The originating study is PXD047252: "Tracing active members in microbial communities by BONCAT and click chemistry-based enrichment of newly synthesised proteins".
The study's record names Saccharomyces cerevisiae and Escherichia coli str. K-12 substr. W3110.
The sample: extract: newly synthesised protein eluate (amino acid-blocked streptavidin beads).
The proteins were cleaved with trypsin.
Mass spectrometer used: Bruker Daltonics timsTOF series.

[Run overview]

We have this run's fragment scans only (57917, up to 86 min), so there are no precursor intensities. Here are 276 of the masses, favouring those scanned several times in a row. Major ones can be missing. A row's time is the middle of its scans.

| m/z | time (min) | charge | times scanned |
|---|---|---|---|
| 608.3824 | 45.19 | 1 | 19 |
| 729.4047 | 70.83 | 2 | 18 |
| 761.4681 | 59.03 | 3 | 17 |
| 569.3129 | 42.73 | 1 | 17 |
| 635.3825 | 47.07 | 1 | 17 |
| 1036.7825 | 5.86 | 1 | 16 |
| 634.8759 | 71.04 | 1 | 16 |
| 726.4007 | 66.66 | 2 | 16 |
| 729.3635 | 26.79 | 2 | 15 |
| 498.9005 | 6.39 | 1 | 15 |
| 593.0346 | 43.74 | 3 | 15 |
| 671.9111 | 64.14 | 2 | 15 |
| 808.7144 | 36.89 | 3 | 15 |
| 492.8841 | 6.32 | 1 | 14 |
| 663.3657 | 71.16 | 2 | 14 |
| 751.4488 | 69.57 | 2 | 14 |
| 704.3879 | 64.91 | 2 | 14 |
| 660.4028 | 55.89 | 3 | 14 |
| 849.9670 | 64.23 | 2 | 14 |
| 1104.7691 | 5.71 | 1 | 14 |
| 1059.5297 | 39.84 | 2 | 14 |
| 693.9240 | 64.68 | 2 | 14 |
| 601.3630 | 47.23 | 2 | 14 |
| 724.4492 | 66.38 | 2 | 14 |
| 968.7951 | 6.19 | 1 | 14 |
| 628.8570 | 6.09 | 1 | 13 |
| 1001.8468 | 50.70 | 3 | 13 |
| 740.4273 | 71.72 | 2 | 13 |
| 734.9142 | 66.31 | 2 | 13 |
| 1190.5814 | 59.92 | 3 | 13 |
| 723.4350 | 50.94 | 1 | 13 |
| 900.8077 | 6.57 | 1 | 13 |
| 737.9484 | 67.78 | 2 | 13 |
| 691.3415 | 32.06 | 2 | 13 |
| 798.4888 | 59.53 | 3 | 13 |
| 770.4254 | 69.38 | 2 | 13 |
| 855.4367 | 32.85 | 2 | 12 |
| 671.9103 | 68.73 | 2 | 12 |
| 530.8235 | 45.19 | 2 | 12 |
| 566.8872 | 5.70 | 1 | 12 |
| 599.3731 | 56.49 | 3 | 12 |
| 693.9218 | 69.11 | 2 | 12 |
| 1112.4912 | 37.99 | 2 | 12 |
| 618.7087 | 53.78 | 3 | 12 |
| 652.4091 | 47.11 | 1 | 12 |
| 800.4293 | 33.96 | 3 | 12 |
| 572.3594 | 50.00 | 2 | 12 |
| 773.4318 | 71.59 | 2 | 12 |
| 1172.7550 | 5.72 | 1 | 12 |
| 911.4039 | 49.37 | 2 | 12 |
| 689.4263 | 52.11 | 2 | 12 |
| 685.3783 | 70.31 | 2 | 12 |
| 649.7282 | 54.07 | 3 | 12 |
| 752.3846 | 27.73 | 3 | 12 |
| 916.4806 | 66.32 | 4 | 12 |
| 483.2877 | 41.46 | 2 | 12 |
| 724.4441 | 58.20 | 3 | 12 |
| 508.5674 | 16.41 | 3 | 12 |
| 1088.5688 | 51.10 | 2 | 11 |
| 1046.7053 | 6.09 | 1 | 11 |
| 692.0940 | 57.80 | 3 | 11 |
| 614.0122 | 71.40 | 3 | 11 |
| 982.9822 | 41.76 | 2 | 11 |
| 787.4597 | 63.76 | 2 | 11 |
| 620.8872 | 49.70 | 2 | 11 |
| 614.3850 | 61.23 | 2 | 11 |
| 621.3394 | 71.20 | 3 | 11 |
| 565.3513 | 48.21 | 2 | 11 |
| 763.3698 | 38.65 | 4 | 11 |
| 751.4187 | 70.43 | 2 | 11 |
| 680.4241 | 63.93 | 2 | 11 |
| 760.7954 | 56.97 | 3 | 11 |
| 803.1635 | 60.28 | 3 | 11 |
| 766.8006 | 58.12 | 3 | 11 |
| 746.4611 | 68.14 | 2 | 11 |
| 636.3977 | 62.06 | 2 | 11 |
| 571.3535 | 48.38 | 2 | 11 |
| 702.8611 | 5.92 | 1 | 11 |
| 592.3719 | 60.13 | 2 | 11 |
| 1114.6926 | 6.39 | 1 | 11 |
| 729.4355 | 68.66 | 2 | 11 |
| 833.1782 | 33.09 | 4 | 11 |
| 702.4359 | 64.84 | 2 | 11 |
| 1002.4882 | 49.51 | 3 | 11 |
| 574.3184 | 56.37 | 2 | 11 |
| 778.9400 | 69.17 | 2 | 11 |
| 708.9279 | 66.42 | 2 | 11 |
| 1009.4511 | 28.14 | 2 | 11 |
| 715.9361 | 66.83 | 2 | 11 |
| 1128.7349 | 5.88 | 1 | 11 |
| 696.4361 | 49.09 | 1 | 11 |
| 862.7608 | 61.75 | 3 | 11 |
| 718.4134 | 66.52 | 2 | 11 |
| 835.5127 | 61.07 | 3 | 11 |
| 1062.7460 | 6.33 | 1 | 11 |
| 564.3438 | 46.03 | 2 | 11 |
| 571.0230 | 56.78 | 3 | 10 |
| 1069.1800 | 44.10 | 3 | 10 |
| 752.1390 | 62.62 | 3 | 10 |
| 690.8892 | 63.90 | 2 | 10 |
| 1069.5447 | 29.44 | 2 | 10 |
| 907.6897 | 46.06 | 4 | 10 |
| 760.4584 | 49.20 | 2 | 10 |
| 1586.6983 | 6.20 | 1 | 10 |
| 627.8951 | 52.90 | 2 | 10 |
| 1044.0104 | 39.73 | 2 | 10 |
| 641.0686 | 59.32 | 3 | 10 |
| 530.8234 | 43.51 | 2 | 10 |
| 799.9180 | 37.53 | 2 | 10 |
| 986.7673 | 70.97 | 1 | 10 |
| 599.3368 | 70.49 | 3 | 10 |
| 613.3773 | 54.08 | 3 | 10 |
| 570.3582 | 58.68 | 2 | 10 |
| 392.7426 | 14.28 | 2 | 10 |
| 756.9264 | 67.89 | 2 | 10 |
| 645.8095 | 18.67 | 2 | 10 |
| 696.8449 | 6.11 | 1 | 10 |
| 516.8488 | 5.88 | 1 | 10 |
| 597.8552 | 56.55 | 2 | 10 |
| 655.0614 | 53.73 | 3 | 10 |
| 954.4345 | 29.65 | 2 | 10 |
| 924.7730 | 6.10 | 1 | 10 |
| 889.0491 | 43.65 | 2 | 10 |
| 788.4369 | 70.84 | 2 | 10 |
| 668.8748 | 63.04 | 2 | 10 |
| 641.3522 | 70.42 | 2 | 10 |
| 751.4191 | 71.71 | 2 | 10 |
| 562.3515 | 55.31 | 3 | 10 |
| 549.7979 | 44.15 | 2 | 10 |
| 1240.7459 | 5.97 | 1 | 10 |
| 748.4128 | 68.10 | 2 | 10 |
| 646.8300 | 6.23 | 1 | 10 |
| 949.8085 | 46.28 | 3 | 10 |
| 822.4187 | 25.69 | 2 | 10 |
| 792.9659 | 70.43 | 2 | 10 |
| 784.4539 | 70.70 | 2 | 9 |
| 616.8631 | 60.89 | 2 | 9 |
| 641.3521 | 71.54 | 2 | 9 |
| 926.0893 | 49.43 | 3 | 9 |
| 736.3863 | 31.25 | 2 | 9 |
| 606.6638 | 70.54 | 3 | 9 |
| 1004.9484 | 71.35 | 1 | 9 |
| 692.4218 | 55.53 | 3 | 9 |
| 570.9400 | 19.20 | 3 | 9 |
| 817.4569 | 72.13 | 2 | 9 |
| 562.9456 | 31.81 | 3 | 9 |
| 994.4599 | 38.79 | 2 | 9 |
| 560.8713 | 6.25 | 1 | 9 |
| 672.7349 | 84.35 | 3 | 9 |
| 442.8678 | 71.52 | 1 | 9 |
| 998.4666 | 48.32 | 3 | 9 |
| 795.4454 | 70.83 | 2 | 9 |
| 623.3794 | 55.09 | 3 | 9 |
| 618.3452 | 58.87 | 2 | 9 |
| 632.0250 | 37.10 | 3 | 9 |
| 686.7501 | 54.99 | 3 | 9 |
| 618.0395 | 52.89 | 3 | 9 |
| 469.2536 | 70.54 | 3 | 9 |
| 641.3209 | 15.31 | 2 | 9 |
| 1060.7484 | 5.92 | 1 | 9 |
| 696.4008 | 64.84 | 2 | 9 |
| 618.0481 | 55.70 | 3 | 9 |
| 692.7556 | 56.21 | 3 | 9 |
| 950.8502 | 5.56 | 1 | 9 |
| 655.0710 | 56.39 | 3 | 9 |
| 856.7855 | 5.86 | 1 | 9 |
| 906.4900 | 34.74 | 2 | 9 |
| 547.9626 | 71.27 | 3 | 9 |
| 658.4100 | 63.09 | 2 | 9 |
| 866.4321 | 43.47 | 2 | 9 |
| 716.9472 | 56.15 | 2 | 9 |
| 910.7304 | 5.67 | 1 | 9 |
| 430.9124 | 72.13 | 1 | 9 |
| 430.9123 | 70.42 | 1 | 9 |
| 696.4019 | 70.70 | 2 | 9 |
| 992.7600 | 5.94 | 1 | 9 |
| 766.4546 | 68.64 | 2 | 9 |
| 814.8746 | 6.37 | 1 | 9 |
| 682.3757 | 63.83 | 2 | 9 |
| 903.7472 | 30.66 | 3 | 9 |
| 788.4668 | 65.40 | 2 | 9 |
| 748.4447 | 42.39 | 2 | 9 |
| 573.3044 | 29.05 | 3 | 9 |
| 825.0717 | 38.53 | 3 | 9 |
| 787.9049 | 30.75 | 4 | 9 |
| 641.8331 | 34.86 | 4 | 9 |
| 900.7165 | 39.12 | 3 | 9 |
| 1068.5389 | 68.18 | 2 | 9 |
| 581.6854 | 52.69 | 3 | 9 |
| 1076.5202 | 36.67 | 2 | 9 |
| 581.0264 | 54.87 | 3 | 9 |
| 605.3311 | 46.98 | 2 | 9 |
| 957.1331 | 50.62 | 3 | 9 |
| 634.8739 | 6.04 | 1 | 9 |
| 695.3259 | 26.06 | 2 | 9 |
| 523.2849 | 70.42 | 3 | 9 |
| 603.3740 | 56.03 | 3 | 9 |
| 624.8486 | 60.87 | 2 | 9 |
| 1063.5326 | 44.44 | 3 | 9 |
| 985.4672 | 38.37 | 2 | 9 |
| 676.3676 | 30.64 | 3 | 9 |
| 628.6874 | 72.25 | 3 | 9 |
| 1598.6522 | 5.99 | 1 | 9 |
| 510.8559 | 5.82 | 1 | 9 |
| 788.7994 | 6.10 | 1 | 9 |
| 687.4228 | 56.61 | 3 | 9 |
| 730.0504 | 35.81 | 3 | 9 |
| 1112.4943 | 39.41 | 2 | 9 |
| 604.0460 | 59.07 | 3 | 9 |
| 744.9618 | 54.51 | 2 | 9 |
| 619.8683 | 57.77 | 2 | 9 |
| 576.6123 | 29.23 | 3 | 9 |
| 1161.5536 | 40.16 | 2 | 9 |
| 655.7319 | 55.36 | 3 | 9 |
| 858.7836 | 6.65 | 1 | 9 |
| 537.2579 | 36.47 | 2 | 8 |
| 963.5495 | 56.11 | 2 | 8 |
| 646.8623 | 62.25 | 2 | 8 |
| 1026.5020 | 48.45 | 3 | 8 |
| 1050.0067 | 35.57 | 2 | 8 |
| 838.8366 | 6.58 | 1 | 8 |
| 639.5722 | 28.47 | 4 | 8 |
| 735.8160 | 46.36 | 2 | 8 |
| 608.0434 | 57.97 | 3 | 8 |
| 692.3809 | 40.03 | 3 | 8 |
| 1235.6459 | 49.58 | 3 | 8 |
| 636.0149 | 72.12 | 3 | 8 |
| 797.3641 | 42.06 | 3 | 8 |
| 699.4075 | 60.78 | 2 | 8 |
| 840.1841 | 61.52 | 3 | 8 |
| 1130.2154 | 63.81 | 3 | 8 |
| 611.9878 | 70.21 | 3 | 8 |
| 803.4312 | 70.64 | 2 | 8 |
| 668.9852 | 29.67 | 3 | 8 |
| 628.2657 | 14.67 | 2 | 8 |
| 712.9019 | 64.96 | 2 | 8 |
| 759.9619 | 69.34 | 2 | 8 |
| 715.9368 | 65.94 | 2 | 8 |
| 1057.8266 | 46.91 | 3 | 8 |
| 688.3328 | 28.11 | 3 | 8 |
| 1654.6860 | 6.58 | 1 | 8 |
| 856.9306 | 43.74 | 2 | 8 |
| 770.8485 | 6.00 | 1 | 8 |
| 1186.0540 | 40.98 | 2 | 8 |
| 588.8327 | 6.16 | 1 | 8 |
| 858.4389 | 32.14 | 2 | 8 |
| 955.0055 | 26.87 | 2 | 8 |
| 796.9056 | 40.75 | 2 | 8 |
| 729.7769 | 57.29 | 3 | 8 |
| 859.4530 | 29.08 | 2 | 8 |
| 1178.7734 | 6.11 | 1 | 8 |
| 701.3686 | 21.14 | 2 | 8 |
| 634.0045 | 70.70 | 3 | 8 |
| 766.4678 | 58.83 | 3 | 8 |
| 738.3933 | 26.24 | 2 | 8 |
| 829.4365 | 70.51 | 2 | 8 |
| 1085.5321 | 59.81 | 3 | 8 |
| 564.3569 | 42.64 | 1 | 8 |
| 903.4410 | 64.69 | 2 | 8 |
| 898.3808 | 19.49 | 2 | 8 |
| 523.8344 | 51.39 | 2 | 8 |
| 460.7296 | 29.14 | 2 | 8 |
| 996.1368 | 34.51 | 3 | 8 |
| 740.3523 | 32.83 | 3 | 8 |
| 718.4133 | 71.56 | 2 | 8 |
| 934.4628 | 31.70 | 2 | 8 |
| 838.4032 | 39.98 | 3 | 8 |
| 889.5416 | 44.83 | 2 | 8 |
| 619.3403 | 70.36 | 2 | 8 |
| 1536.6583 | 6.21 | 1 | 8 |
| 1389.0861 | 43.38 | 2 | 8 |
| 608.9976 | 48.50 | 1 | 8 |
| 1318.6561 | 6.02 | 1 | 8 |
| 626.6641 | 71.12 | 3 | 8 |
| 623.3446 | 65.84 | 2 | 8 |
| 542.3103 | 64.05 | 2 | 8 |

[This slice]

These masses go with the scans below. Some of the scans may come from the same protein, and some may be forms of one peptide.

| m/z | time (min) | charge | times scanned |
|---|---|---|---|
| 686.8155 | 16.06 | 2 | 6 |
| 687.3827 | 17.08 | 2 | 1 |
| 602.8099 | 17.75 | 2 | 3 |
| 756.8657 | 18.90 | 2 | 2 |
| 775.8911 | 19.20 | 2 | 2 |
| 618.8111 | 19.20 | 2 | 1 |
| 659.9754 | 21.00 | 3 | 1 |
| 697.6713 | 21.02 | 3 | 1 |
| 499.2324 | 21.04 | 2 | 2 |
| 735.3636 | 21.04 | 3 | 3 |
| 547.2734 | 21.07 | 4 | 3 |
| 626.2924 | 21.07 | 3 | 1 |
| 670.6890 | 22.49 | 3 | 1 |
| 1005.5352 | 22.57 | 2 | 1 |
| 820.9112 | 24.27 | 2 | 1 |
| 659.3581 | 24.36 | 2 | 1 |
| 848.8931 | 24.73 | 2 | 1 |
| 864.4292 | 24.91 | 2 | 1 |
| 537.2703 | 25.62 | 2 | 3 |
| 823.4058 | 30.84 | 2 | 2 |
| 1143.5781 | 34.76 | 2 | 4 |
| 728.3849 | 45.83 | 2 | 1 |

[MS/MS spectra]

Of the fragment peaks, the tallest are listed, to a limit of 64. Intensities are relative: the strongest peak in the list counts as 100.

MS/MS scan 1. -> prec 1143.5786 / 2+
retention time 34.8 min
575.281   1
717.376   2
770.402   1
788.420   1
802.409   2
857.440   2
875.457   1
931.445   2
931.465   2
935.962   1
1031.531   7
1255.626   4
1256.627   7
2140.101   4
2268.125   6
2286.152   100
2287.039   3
Annotation:
- 575.281: y5
- 802.409: y7 +NL
- 931.445: y8 +E
- 1255.626: y11 +PQV
- 717.376: b8
- 788.420: b9 +A
- 875.457: b10 +S
- 1031.531: b12 +GV
- 1256.627: b14 +PQ
- 2140.101: b22
- 770.402: b9-H2O
- 857.440: b10-H2O
- 2286.152: precursor
Match: TGLLSSSAASGVPQVENLENKGQ (very likely, 90%)
Protein: Argininosuccinate synthase (argG, P0A6E4)

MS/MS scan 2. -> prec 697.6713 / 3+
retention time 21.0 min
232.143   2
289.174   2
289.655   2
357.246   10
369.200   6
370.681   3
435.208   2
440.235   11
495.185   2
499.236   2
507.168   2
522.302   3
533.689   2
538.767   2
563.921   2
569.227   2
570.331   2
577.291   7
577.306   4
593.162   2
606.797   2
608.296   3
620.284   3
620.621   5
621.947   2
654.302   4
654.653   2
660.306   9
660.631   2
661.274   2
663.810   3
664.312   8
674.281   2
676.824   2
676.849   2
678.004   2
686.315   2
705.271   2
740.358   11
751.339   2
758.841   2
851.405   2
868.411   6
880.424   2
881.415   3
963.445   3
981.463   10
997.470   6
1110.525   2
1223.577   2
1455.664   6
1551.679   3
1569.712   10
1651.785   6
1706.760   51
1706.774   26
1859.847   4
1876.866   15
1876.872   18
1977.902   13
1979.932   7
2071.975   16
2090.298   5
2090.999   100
Annotation:
- 232.143: y2 +GR
- 369.200: y3 +H
- 440.235: y4 +A
- 577.291: y5 +H
- 740.358: y6 +Y
- 370.681: y6^2
- 868.411: y7 +Q
- 997.470: y8 +E
- 499.236: y8^2
- 1110.525: y9 +I
- 663.810: y11^2 +DT
- 1455.664: y12 +E
- 1569.712: y13 +N
- 1706.760: y14 +H
- 1876.866: y16 +GI
- 1977.902: y17 +T
- 522.302: b5
- 880.424: b8 +NED
- 981.463: b9 +T
- 1223.577: b11 +IE
- 1651.785: b14 +QYH
- 1859.847: b16 +AH
- 851.405: y7-NH3
- 1551.679: y13-H2O
- 963.445: b9-H2O
- 538.767: b10-H2O^2
- 2090.999: precursor
Match: LTGIHNEDTIEQYHAHGR (near certain, 99%)
Protein: Argininosuccinate synthase (argG, P0A6E4)

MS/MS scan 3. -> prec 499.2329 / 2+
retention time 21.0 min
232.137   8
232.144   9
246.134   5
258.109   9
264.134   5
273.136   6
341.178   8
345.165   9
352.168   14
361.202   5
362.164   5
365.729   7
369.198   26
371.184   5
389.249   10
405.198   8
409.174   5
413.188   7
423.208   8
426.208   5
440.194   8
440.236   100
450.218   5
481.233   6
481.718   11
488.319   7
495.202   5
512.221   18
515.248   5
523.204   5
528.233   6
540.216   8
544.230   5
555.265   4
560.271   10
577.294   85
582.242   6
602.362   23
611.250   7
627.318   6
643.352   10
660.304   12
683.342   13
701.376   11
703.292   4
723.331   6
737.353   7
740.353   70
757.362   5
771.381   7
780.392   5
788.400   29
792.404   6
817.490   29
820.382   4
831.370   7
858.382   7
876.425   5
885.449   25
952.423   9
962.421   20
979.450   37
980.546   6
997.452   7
Against scan 2, this peptide measures about 1093.54 Da lighter. Recurring here: that scan's y2, y3, y4, y5 and y6.
Annotation:
- 232.137: y2 +GR
- 369.198: y3 +H
- 440.236: y4 +A
- 577.294: y5 +H
- 740.353: y6 +Y
- 258.109: b2 +EQ
- 352.168: y3-NH3
- 423.208: y4-NH3
- 560.271: y5-NH3
- 723.331: y6-NH3
- 362.164: y6-NH3^2
- 540.216: b4-H2O
- 611.250: b5-H2O
- 997.452: precursor
Match: EQYHAHGR (near certain, 99%)
Protein: Argininosuccinate synthase (argG, P0A6E4)

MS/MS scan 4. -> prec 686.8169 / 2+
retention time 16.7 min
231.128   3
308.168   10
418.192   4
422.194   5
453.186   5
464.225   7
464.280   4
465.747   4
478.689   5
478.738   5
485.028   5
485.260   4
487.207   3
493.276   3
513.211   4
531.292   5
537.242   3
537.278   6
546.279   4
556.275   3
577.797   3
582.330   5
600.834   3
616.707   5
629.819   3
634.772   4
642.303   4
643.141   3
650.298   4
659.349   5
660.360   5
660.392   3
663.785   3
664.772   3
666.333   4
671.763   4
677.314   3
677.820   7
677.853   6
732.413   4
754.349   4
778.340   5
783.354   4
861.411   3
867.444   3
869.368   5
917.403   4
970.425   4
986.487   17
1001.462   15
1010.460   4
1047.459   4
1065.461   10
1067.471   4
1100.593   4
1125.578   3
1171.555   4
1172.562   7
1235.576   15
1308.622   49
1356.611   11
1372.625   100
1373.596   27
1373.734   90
Annotation:
- 531.292: y4
- 659.349: y5 +Q
- 861.411: y7 +SD
- 1065.461: y9 +GM(+15.99)
- 1235.576: y11 +GL
- 308.168: b3 +HGL
- 1047.459: y9-H2O
- 677.820: precursor-H2O^2
- 1372.625: precursor
Match: HGLGM(+15.99)SDQIENR (very likely, 90%)
Protein: Argininosuccinate synthase (argG, P0A6E4)

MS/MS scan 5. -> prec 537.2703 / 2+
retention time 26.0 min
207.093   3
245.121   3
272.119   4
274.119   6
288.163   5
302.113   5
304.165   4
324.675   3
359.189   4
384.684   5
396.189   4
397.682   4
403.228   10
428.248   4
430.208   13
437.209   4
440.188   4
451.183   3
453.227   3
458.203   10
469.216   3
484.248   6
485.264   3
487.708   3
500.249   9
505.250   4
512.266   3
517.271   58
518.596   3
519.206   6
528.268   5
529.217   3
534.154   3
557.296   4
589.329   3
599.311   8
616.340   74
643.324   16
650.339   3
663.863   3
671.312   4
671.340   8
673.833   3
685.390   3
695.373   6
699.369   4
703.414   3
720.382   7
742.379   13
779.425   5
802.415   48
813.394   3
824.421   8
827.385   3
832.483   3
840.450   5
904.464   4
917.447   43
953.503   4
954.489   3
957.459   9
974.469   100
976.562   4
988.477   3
Annotation:
- 304.165: y2 +ER
- 403.228: y3 +V
- 517.271: y4 +N
- 616.340: y5 +V
- 802.415: y6 +W
- 917.447: y7 +D
- 974.469: y8 +G
- 272.119: b3 +VGD
- 458.203: b4 +W
- 671.312: b6 +VN
- 500.249: y4-NH3
- 599.311: y5-NH3
- 440.188: b4-H2O
- 430.208: a4
- 528.268: precursor-H2O^2
- 274.119: int(DW-CO)
- 302.113: int(DW)
Match: VGDWVNVER (near certain, 99%)
Protein: Riboflavin synthase (ribC, P0AFU8)

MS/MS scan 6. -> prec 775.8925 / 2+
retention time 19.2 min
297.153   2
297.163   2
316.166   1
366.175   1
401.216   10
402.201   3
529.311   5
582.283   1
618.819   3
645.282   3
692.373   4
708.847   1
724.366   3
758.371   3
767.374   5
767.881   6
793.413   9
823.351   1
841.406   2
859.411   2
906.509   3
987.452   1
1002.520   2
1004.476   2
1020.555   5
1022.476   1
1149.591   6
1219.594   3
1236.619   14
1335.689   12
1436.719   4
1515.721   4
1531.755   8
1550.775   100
Annotation:
- 401.216: y3 +PER
- 529.311: y4 +K
- 692.373: y5 +Y
- 793.413: y6 +T
- 906.509: y7 +L
- 1020.555: y8 +N
- 1149.591: y9 +E
- 1236.619: y10 +S
- 618.819: y10^2
- 1335.689: y11 +V
- 1436.719: y12 +T
- 402.201: b4
- 645.282: b6 +EN
- 758.371: b7 +L
- 859.411: b8 +T
- 1022.476: b9 +Y
- 1002.520: y8-H2O
- 1219.594: y10-NH3
- 297.153: b3-H2O
- 841.406: b8-H2O
- 1004.476: b9-H2O
- 767.374: precursor-NH3^2
- 1550.775: precursor
- 767.881: precursor-NH3^2 iso1
Match: NTVSENLTYKPER (near certain, 99%)
Protein: Argininosuccinate synthase (argG, P0A6E4)

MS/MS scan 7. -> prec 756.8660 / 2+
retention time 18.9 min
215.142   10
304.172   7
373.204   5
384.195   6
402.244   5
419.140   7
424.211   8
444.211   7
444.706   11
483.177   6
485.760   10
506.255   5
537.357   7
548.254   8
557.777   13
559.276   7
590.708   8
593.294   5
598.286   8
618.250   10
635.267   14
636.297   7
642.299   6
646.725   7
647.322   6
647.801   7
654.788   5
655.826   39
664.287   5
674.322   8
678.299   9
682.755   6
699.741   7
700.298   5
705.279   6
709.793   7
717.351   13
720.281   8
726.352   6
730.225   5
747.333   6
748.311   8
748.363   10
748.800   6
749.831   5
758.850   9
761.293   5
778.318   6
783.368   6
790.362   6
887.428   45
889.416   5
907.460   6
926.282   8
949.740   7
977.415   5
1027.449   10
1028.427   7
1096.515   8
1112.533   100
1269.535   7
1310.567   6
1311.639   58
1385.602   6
Annotation:
- 402.244: y3 +INR
- 790.362: y7
- 887.428: y8 +P
- 444.211: y8^2
- 1112.533: y10 +PQ
- 655.826: y12^2 +PT
- 548.254: y10-NH3^2
- 598.286: y11-H2O^2
- 748.363: precursor-NH3^2
Match: TTPTPQPGSDEINR (very likely, 90%)
Protein: Uncharacterized protein YidR (yidR, P31455)

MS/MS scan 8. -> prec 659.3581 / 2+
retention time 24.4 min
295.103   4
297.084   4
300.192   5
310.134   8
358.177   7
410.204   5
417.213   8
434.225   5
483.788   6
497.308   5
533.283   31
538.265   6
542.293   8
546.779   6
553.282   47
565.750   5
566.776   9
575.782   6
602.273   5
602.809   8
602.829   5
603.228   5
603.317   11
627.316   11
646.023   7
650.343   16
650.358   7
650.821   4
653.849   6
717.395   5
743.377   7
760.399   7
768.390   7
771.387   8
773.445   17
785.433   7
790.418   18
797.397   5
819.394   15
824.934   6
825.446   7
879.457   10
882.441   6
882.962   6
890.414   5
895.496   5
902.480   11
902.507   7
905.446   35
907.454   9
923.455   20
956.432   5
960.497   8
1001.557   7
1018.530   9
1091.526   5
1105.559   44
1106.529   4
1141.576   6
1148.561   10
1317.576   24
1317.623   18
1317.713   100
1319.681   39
Annotation:
- 533.283: y4
- 790.418: y6 +EK
- 905.446: y7 +D
- 1018.530: y8 +I
- 1105.559: y9 +S
- 553.282: y9^2
- 300.192: b3 +LVS
- 785.433: b7
- 650.358: precursor-H2O^2
- 1317.713: precursor
Match: LVSIDEKPNFR (near certain, 99%)
Protein: Riboflavin synthase (ribC, P0AFU8)

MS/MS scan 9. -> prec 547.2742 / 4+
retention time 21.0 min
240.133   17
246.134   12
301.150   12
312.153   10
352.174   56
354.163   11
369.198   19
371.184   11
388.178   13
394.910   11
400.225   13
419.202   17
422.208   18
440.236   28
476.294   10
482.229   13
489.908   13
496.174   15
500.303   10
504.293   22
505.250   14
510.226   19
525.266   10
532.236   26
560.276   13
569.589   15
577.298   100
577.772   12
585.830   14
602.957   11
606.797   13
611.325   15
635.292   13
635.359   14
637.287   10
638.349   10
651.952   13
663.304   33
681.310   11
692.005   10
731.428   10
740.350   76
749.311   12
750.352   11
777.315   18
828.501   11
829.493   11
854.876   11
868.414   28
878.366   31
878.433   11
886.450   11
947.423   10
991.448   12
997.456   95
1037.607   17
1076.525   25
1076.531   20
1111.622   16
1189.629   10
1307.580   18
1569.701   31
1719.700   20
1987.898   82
Against scan 2, this peptide measures about 95.08 Da heavier. Recurring here: that scan's y3, y4, y5, y6, y7, y8 and y13. Moved by the same mass: scan 2's b9 to 1076.531 (b10 here).
Annotation:
- 369.198: y3 +HGR
- 440.236: y4 +A
- 577.298: y5 +H
- 740.350: y6 +Y
- 868.414: y7 +Q
- 997.456: y8 +E
- 1569.701: y13
- 569.589: y14^3 +H
- 731.428: b7
- 1076.531: b10 +EDT
- 1189.629: b11 +I
- 352.174: y3-NH3
- 560.276: y5-NH3
- 496.174: int(HNED)
Match: LLT(-18.01)GIHNEDTIEQYHAHGR (toss-up, 55%) or LLTGIHNEDT(-18.01)IEQYHAHGR (long shot, 15%) or LLTGIHNE(-18.01)DTIEQYHAHGR (long shot, 5%) or LLTGIHNED(-18.01)TIEQYHAHGR (long shot, 5%)
Protein: Argininosuccinate synthase (argG, P0A6E4)

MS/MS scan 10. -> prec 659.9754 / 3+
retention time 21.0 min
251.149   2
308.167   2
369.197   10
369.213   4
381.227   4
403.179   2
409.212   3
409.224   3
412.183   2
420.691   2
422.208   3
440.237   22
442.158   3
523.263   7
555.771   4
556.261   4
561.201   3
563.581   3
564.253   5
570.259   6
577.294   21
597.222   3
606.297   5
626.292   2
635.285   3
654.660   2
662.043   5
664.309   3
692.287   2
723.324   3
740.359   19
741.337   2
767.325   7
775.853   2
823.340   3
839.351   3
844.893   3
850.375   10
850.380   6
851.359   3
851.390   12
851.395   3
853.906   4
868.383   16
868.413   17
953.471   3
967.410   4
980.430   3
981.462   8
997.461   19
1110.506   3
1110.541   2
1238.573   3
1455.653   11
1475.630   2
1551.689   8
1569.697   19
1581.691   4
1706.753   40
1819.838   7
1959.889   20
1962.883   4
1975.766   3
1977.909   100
Relative to scan 2, the neutral mass is about 113.09 Da lighter. Shared peaks include scan 2's y5, y6, y7, y8, y9, y12, y13 and y14. Shifted by that mass: that scan's b5 to 409.224 (b4 here), b8 to 767.325 (b7 here), b9 to 868.383 (b8 here), b11 to 1110.506 (b10 here).
Annotation:
- 369.197: y3 +HGR
- 440.237: y4 +A
- 577.294: y5 +H
- 740.359: y6 +Y
- 868.413: y7 +Q
- 997.461: y8 +E
- 1110.541: y9 +I
- 555.771: y9^2
- 606.297: y10^2 +T
- 1455.653: y12 +ED
- 1569.697: y13 +N
- 1706.753: y14 +H
- 1819.838: y15 +I
- 626.292: y16^3 +G
- 409.224: b4
- 523.263: b5 +N
- 767.325: b7 +ED
- 868.383: b8 +T
- 981.462: b9 +I
- 1110.506: b10 +E
- 1238.573: b11 +Q
- 723.324: y6-NH3
- 851.390: y7-NH3
- 980.430: y8-NH3
- 1551.689: y13-H2O
- 635.285: b6-NH3
- 850.375: b8-H2O
- 851.359: b8-NH3
- 953.471: a9
- 1977.909: precursor
- 251.149: int(IH)
Match: TGIHNEDTIEQYHAHGR (near certain, 99%)
Protein: Argininosuccinate synthase (argG, P0A6E4)

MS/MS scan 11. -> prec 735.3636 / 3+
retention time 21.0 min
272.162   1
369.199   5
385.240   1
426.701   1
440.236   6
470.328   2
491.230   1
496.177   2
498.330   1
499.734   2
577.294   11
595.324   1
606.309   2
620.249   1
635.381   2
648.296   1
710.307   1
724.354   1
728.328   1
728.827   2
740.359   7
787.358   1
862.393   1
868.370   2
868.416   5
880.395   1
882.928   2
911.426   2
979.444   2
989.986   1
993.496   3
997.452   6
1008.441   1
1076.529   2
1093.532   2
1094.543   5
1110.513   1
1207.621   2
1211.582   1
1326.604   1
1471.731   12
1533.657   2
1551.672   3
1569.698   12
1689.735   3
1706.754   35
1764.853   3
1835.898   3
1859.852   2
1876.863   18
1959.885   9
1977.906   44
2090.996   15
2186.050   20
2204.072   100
Compared with scan 2, the neutral mass is about 113.08 Da heavier. The peaks in common include that scan's y5, y6, y7, y8, y13, y14, y16 and y17. Moved by the same mass: scan 2's b5 to 635.381 (b6 here), b8 to 993.496 (b9 here), b9 to 1094.543 (b10 here), b14 to 1764.853 (b15 here).
Annotation:
- 369.199: y3 +HGR
- 440.236: y4 +A
- 577.294: y5 +H
- 740.359: y6 +Y
- 868.416: y7 +Q
- 997.452: y8 +E
- 1211.582: y10 +TI
- 1326.604: y11 +D
- 728.328: y12^2 +E
- 1569.698: y13 +N
- 1706.754: y14 +H
- 1876.863: y16 +GI
- 1977.906: y17 +T
- 2090.996: y18 +L
- 385.240: b4
- 498.330: b5 +I
- 635.381: b6 +H
- 993.496: b9 +NED
- 1094.543: b10 +T
- 1207.621: b11 +I
- 1764.853: b15
- 882.928: b15^2
- 1835.898: b16 +A
- 979.444: y8-H2O
- 1093.532: y9-NH3
- 1551.672: y13-H2O
- 1689.735: y14-NH3
- 1859.852: y16-NH3
- 1959.885: y17-H2O
- 1076.529: b10-H2O
- 724.354: b13-NH3^2
- 470.328: a5
- 2204.072: precursor
- 496.177: int(HNED)
- 728.827: y12^2 iso1
Match: LLTGIHNEDTIEQYHAHGR (near certain, 99%)
Protein: Argininosuccinate synthase (argG, P0A6E4)

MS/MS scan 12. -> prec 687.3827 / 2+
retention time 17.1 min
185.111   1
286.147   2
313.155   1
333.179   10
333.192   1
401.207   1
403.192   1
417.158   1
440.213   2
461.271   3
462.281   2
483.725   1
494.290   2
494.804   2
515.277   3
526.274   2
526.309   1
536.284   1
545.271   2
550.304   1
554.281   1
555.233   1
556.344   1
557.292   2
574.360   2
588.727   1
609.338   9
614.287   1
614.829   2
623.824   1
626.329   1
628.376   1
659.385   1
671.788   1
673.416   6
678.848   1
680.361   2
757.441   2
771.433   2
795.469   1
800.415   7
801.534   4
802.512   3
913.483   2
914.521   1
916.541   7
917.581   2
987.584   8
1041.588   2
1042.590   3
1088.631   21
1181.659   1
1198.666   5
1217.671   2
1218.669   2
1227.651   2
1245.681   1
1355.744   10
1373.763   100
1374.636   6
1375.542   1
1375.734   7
Annotation:
- 333.179: y3 +GEK
- 461.271: y4 +K
- 574.360: y5 +L
- 673.416: y6 +V
- 801.534: y7 +K
- 916.541: y8 +D
- 987.584: y9 +A
- 494.290: y9^2
- 1088.631: y10 +T
- 1217.671: y11 +E
- 609.338: y11^2
- 800.415: b8
- 913.483: b9 +L
- 1041.588: b10 +K
- 1227.651: b12 +GE
- 556.344: y5-H2O
- 440.213: b5-H2O
- 555.233: b6-H2O
- 1373.763: precursor
- 417.158: int(ETAD)
- 1218.669: y11 iso1
Match: GVETADKVLKGEK (near certain, 99%)
Protein: Ribose import binding protein RbsB (rbsB, P02925)

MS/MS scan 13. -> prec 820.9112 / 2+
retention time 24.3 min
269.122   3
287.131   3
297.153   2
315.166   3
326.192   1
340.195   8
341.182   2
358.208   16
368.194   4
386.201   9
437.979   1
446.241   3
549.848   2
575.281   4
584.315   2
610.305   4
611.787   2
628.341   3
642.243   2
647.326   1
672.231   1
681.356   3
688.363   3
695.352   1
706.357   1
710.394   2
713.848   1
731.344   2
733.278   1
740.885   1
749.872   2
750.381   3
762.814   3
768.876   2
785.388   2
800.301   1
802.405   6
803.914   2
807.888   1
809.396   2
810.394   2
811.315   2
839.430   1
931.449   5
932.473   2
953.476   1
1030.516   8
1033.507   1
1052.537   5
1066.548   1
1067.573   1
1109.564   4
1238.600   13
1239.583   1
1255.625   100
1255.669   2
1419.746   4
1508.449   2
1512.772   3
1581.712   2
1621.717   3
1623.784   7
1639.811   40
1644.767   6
Relative to scan 1, this peptide measures about 645.33 Da lighter. Recurring here: that scan's y5, y7, y8 and y11. Shifted by that mass: that scan's b12 to 386.201 (b5 here).
Annotation:
- 446.241: y4
- 575.281: y5 +E
- 688.363: y6 +L
- 802.405: y7 +N
- 931.449: y8 +E
- 1030.516: y9 +V
- 1255.625: y11 +PQ
- 706.357: y13^2 +GV
- 749.872: y14^2 +S
- 785.388: y15^2 +A
- 287.131: b4
- 386.201: b5 +V
- 710.394: b8 +PQV
- 839.430: b9 +E
- 953.476: b10 +N
- 1066.548: b11 +L
- 315.166: y3-NH3
- 1238.600: y11-NH3
- 740.885: y14-H2O^2
- 269.122: b4-H2O
- 368.194: b5-H2O
- 1419.746: b14-H2O
- 358.208: a5
- 341.182: int(SGVP)
- 681.356: int(PQVENL)
Match: AASGVPQVENLENKGQ (near certain, 99%)
Protein: Argininosuccinate synthase (argG, P0A6E4)

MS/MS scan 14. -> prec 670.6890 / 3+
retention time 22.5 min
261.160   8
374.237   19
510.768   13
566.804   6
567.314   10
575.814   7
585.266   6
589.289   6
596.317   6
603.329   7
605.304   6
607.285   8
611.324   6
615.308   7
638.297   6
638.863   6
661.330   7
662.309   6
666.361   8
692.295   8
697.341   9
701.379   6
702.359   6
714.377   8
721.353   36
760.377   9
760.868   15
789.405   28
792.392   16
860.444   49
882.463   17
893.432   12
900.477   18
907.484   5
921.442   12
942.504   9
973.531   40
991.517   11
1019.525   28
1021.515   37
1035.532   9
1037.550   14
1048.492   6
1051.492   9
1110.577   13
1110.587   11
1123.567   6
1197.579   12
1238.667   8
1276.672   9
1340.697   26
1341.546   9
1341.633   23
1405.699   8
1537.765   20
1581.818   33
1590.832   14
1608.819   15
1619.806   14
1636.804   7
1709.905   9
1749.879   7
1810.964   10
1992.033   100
Annotation:
- 261.160: y3 +GGK
- 374.237: y4 +L
- 789.405: y8
- 860.444: y9 +A
- 973.531: y10 +I
- 1110.587: y11 +H
- 1581.818: y16
- 1709.905: y17 +K
- 1810.964: y18 +T
- 615.308: b6
- 714.377: b7 +V
- 900.477: b9 +VS
- 1037.550: b10 +H
- 575.814: b11^2 +I
- 611.324: b12^2 +A
- 1537.765: b15 +SDN
- 1636.804: b16 +V
- 1749.879: b17 +L
- 697.341: b7-NH3
- 882.463: b9-H2O
- 1019.525: b10-H2O
- 510.768: b10-NH3^2
- 566.804: b11-H2O^2
- 1405.699: b14-H2O
- 760.377: b15-H2O^2
- 760.868: b15-NH3^2
- 1619.806: b16-NH3
Match: QATKGEVVSHIASDNVLGGK (near certain, 99%)
Protein: Ribose import binding protein RbsB (rbsB, P02925)

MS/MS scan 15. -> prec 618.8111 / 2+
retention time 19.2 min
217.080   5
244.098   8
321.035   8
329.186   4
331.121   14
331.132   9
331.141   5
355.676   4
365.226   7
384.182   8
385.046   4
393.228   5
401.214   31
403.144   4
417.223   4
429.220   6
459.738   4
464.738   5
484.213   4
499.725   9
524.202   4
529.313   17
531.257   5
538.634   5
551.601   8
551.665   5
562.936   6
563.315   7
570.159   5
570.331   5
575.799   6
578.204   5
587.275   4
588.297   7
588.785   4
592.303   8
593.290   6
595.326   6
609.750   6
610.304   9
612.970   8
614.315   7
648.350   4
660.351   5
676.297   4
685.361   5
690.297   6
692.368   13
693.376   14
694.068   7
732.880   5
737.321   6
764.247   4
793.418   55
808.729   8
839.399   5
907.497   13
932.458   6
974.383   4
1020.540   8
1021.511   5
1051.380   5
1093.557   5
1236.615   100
Compared with scan 6, the neutral mass is about 314.16 Da lighter. Shared peaks include that scan's y3, y4, y5, y6 and y8. Shifted by that mass: that scan's b6 to 331.121 (b3 here).
Annotation:
- 401.214: y3 +PER
- 529.313: y4 +K
- 692.368: y5 +Y
- 793.418: y6 +T
- 1020.540: y8 +NL
- 217.080: b2 +SE
- 331.121: b3 +N
- 384.182: y3-NH3
- 690.297: b6-H2O
- 610.304: precursor-NH3^2
- 1236.615: precursor
Match: SENLTYKPER (near certain, 99%)
Protein: Argininosuccinate synthase (argG, P0A6E4)

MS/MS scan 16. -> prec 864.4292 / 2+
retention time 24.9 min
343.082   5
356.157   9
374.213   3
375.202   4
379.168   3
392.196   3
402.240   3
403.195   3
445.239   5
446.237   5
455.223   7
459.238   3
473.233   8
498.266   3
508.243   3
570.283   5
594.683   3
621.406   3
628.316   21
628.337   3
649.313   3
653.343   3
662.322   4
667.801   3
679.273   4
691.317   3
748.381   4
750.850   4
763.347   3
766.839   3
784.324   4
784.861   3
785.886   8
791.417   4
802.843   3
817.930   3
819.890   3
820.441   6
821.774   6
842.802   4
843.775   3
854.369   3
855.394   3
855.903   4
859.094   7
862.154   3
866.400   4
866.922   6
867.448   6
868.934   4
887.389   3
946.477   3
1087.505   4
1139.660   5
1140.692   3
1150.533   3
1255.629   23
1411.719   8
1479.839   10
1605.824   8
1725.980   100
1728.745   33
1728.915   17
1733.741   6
Against scan 13, the neutral mass is about 87.04 Da heavier. Shared peaks include that scan's y4 and y11. Shifted by that mass: scan 13's b5 to 473.233 (b6 here).
Annotation:
- 446.237: y4
- 1255.629: y11
- 628.316: y11^2
- 1411.719: y13 +GV
- 473.233: b6
- 570.283: b7 +P
- 356.157: b5-H2O
- 455.223: b6-H2O
- 445.239: a6
- 855.903: precursor-NH3^2
Match: SAASGVPQVENLENKGQ (likely, 65%)
Protein: Argininosuccinate synthase (argG, P0A6E4), if the peptide is right

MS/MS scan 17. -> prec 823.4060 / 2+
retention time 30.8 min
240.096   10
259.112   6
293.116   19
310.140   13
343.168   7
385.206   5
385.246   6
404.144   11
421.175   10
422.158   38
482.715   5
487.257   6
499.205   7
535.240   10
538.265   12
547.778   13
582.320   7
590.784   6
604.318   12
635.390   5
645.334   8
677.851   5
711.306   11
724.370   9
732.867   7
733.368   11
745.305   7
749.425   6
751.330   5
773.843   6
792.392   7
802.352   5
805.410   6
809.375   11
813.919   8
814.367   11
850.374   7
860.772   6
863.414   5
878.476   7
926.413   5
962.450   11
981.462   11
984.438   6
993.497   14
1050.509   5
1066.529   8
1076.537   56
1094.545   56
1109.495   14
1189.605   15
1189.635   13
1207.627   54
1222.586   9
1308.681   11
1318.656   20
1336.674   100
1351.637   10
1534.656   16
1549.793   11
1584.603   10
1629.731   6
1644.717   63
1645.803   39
Against scan 11, this peptide measures about 558.27 Da lighter. Recurring here: scan 11's b4, b6, b9, b10 and b11. Shifted by that mass: that scan's y7 to 310.140 (y2 here).
Annotation:
- 310.140: y2 +QY
- 385.246: b4
- 635.390: b6 +IH
- 749.425: b7 +N
- 878.476: b8 +E
- 993.497: b9 +D
- 1094.545: b10 +T
- 547.778: b10^2
- 1207.627: b11 +I
- 604.318: b11^2
- 1336.674: b12 +E
- 732.867: b13^2 +Q
- 293.116: y2-NH3
- 421.175: y3-H2O
- 422.158: y3-NH3
- 535.240: y4-NH3
- 1076.537: b10-H2O
- 1189.635: b11-H2O
- 1318.656: b12-H2O
- 1308.681: a12
- 1645.803: precursor
- 733.368: b13^2 iso1
Match: LLTGIHNEDTIEQY (near certain, 99%)
Protein: Argininosuccinate synthase (argG, P0A6E4)

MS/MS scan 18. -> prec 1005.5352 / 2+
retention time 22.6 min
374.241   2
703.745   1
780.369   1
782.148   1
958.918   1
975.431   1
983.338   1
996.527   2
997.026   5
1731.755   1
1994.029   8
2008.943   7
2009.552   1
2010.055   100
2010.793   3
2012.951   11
Annotation:
- 374.241: y4
- 996.527: precursor-H2O^2
- 997.026: precursor-NH3^2
- 2010.055: precursor
Match: QATKGEVVSHIASDNVLGGK (toss-up, 60%)
Protein: Ribose import binding protein RbsB (rbsB, P02925), if the peptide is right

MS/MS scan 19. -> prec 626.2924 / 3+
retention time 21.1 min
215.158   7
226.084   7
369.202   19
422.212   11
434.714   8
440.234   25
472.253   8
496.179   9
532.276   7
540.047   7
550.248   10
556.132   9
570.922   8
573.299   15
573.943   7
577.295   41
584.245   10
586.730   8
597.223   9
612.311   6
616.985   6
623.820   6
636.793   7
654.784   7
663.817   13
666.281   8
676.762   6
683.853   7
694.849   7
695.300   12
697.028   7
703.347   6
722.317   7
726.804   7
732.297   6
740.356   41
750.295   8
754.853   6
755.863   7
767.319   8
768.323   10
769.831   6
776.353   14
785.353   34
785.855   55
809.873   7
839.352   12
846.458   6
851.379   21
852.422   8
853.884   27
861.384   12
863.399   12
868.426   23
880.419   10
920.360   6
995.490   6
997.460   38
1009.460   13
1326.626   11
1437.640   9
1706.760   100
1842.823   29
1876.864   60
Relative to scan 10, the neutral mass is about 101.05 Da lighter. Shared peaks include that scan's y3, y4, y5, y6, y7, y8 and y14. Shifted by that mass: scan 10's b5 to 422.212 (b4 here), b7 to 666.281 (b6 here), b8 to 767.319 (b7 here), b9 to 880.419 (b8 here), b10 to 1009.460 (b9 here).
Annotation:
- 369.202: y3 +HGR
- 440.234: y4 +A
- 577.295: y5 +H
- 740.356: y6 +Y
- 868.426: y7 +Q
- 434.714: y7^2
- 997.460: y8 +E
- 1326.626: y11 +DTI
- 663.817: y11^2
- 785.353: y13^2 +NE
- 1706.760: y14 +H
- 853.884: y14^2
- 422.212: b4
- 666.281: b6 +ED
- 767.319: b7 +T
- 880.419: b8 +I
- 1009.460: b9 +E
- 1437.640: b12 +QYH
- 754.853: b13^2 +A
- 851.379: y7-NH3
- 776.353: y13-H2O^2
- 750.295: b7-NH3
- 863.399: b8-NH3
- 852.422: a8
- 1876.864: precursor
- 496.179: int(HNED)
- 785.855: y13^2 iso1
Match: GIHNEDTIEQYHAHGR (near certain, 99%)
Protein: Argininosuccinate synthase (argG, P0A6E4)

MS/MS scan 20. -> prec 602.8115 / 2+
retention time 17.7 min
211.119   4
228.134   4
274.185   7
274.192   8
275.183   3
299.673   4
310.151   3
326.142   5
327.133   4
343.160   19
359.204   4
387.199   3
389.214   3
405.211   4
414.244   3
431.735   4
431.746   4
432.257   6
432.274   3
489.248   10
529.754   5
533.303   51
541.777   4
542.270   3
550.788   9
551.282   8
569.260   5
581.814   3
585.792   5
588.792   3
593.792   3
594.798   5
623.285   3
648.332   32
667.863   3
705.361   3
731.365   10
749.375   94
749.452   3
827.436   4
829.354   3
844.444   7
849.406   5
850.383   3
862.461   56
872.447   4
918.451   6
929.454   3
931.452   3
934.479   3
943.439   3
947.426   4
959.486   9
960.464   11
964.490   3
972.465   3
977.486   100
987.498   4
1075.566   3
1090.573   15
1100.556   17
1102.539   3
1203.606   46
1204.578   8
Annotation:
- 432.257: y3 +REK
- 533.303: y4 +T
- 648.332: y5 +D
- 749.375: y6 +T
- 862.461: y7 +I
- 431.735: y7^2
- 977.486: y8 +D
- 489.248: y8^2
- 1090.573: y9 +L
- 228.134: b2 +NL
- 343.160: b3 +D
- 529.754: b9^2
- 414.244: y3-H2O
- 731.365: y6-H2O
- 844.444: y7-H2O
- 959.486: y8-H2O
- 960.464: y8-NH3
- 387.199: int(TRE)
Match: NLDITDTREK (near certain, 99%)
Protein: Argininosuccinate synthase (argG, P0A6E4)

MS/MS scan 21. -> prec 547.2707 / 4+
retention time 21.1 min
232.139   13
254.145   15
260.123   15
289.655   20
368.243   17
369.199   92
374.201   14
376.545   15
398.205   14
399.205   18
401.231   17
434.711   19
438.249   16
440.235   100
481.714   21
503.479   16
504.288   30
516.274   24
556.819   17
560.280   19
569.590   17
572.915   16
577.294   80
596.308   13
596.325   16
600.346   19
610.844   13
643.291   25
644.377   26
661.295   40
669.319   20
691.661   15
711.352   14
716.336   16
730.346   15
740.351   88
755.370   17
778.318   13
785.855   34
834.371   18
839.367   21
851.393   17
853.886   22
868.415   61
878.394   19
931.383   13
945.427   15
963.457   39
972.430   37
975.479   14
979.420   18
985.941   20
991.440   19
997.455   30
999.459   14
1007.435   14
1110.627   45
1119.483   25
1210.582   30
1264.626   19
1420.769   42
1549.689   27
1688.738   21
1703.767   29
Compared with scan 11, this peptide measures about 18.02 Da lighter. The peaks in common include that scan's y3, y4, y5, y6, y7 and y8. Shifted by that mass: scan 11's b9 to 975.479.
Annotation:
- 232.139: y2 +GR
- 369.199: y3 +H
- 440.235: y4 +A
- 577.294: y5 +H
- 740.351: y6 +Y
- 868.415: y7 +Q
- 434.711: y7^2
- 997.455: y8 +E
- 853.886: y14^2
- 569.590: y14^3
- 691.661: y18^3
- 975.479: b9
- 851.393: y7-NH3
- 1688.738: y14-H2O
Match: LLT(-18.01)GIHNEDTIEQYHAHGR (toss-up, 60%) or LLTGIHNE(-18.01)DTIEQYHAHGR (long shot, 10%) or LLTGIHNED(-18.01)TIEQYHAHGR (long shot, 10%) or LLTGIHNEDT(-18.01)IEQYHAHGR (long shot, 5%)
Protein: Argininosuccinate synthase (argG, P0A6E4)

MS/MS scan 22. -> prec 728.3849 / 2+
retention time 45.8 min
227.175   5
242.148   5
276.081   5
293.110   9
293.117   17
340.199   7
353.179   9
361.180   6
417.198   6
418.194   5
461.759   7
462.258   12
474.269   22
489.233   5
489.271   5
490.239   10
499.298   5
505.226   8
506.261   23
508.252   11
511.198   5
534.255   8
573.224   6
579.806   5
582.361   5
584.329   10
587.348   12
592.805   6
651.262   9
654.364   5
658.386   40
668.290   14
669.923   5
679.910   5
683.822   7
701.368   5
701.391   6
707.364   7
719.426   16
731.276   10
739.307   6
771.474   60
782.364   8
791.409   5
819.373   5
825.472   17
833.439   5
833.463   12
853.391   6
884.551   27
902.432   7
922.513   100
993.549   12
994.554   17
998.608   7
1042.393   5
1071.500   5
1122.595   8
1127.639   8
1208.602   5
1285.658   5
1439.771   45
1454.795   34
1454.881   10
Annotation:
- 340.199: y3 +HIA
- 825.472: y8
- 922.513: y9 +P
- 461.759: y9^2
- 993.549: y10 +A
- 1122.595: y11 +E
- 1285.658: y12 +Y
- 534.255: b5
- 819.373: b8 +PGM
- 506.261: a5
Match: GIYEAPGMALLHIA (near certain, 99%)
Protein: Argininosuccinate synthase (argG, P0A6E4)

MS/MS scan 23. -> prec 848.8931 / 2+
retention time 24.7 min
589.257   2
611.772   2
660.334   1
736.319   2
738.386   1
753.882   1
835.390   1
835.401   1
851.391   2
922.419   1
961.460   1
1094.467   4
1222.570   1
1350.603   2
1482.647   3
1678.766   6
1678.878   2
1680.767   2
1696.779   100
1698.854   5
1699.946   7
Annotation:
- 589.257: y5
- 736.319: y6 +F
- 835.390: y7 +V
- 922.419: y8 +S
- 1094.467: y10 +GD
- 1222.570: y11 +K
- 1482.647: y13 +ME
- 660.334: b6
- 961.460: b9 +DSV
- 1696.779: precursor
Match: LTMEKGDSVFSPDDR (very likely, 90%)
Protein: Argininosuccinate synthase (argG, P0A6E4)

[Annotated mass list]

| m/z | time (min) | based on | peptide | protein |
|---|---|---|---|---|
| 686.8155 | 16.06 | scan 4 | HGLGM(+15.99)SDQIENR | argG |
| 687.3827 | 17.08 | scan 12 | GVETADKVLKGEK | rbsB |
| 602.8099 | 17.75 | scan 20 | NLDITDTREK | argG |
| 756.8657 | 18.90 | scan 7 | TTPTPQPGSDEINR | yidR |
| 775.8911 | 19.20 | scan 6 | NTVSENLTYKPER | argG |
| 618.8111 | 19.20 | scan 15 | SENLTYKPER | argG |
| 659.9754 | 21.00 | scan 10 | TGIHNEDTIEQYHAHGR | argG |
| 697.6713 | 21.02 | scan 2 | LTGIHNEDTIEQYHAHGR | argG |
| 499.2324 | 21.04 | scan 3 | EQYHAHGR | argG |
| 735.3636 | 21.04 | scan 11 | LLTGIHNEDTIEQYHAHGR | argG |
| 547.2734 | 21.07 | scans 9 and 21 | LLT(-18.01)GIHNEDTIEQYHAHGR (site uncertain) | argG |
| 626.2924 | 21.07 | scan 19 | GIHNEDTIEQYHAHGR | argG |
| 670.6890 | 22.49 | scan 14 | QATKGEVVSHIASDNVLGGK | rbsB |
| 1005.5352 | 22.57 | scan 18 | QATKGEVVSHIASDNVLGGK (uncertain) | rbsB, if the peptide is right |
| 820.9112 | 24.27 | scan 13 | AASGVPQVENLENKGQ | argG |
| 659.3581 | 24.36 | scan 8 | LVSIDEKPNFR | ribC |
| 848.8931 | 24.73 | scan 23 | LTMEKGDSVFSPDDR | argG |
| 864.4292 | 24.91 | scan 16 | SAASGVPQVENLENKGQ (uncertain) | argG, if the peptide is right |
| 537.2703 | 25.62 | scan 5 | VGDWVNVER | ribC |
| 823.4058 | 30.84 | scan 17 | LLTGIHNEDTIEQY | argG |
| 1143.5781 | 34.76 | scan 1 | TGLLSSSAASGVPQVENLENKGQ | argG |
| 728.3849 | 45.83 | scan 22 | GIYEAPGMALLHIA | argG |

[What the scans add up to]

- Scans 1, 2, 3, 4, 6, 9, 10, 11, 13, 15, 17, 19, 20, 21, 22 and 23: 14 peptides of Argininosuccinate synthase (argG, P0A6E4). These scans cover residues 271-282, 290-303, 307-325, 374-401, 409-418 and 425-447 of its 447 residues. Scan 16 may belong here too.
- Scans 5 and 8: 2 peptides of Riboflavin synthase (ribC, P0AFU8). These scans cover residues 12-22 and 78-86 of its 213 residues.
- Scans 12 and 14: 2 peptides of Ribose import binding protein RbsB (rbsB, P02925). These scans cover residues 116-135 and 269-281 of its 296 residues. Scan 18 may belong here too.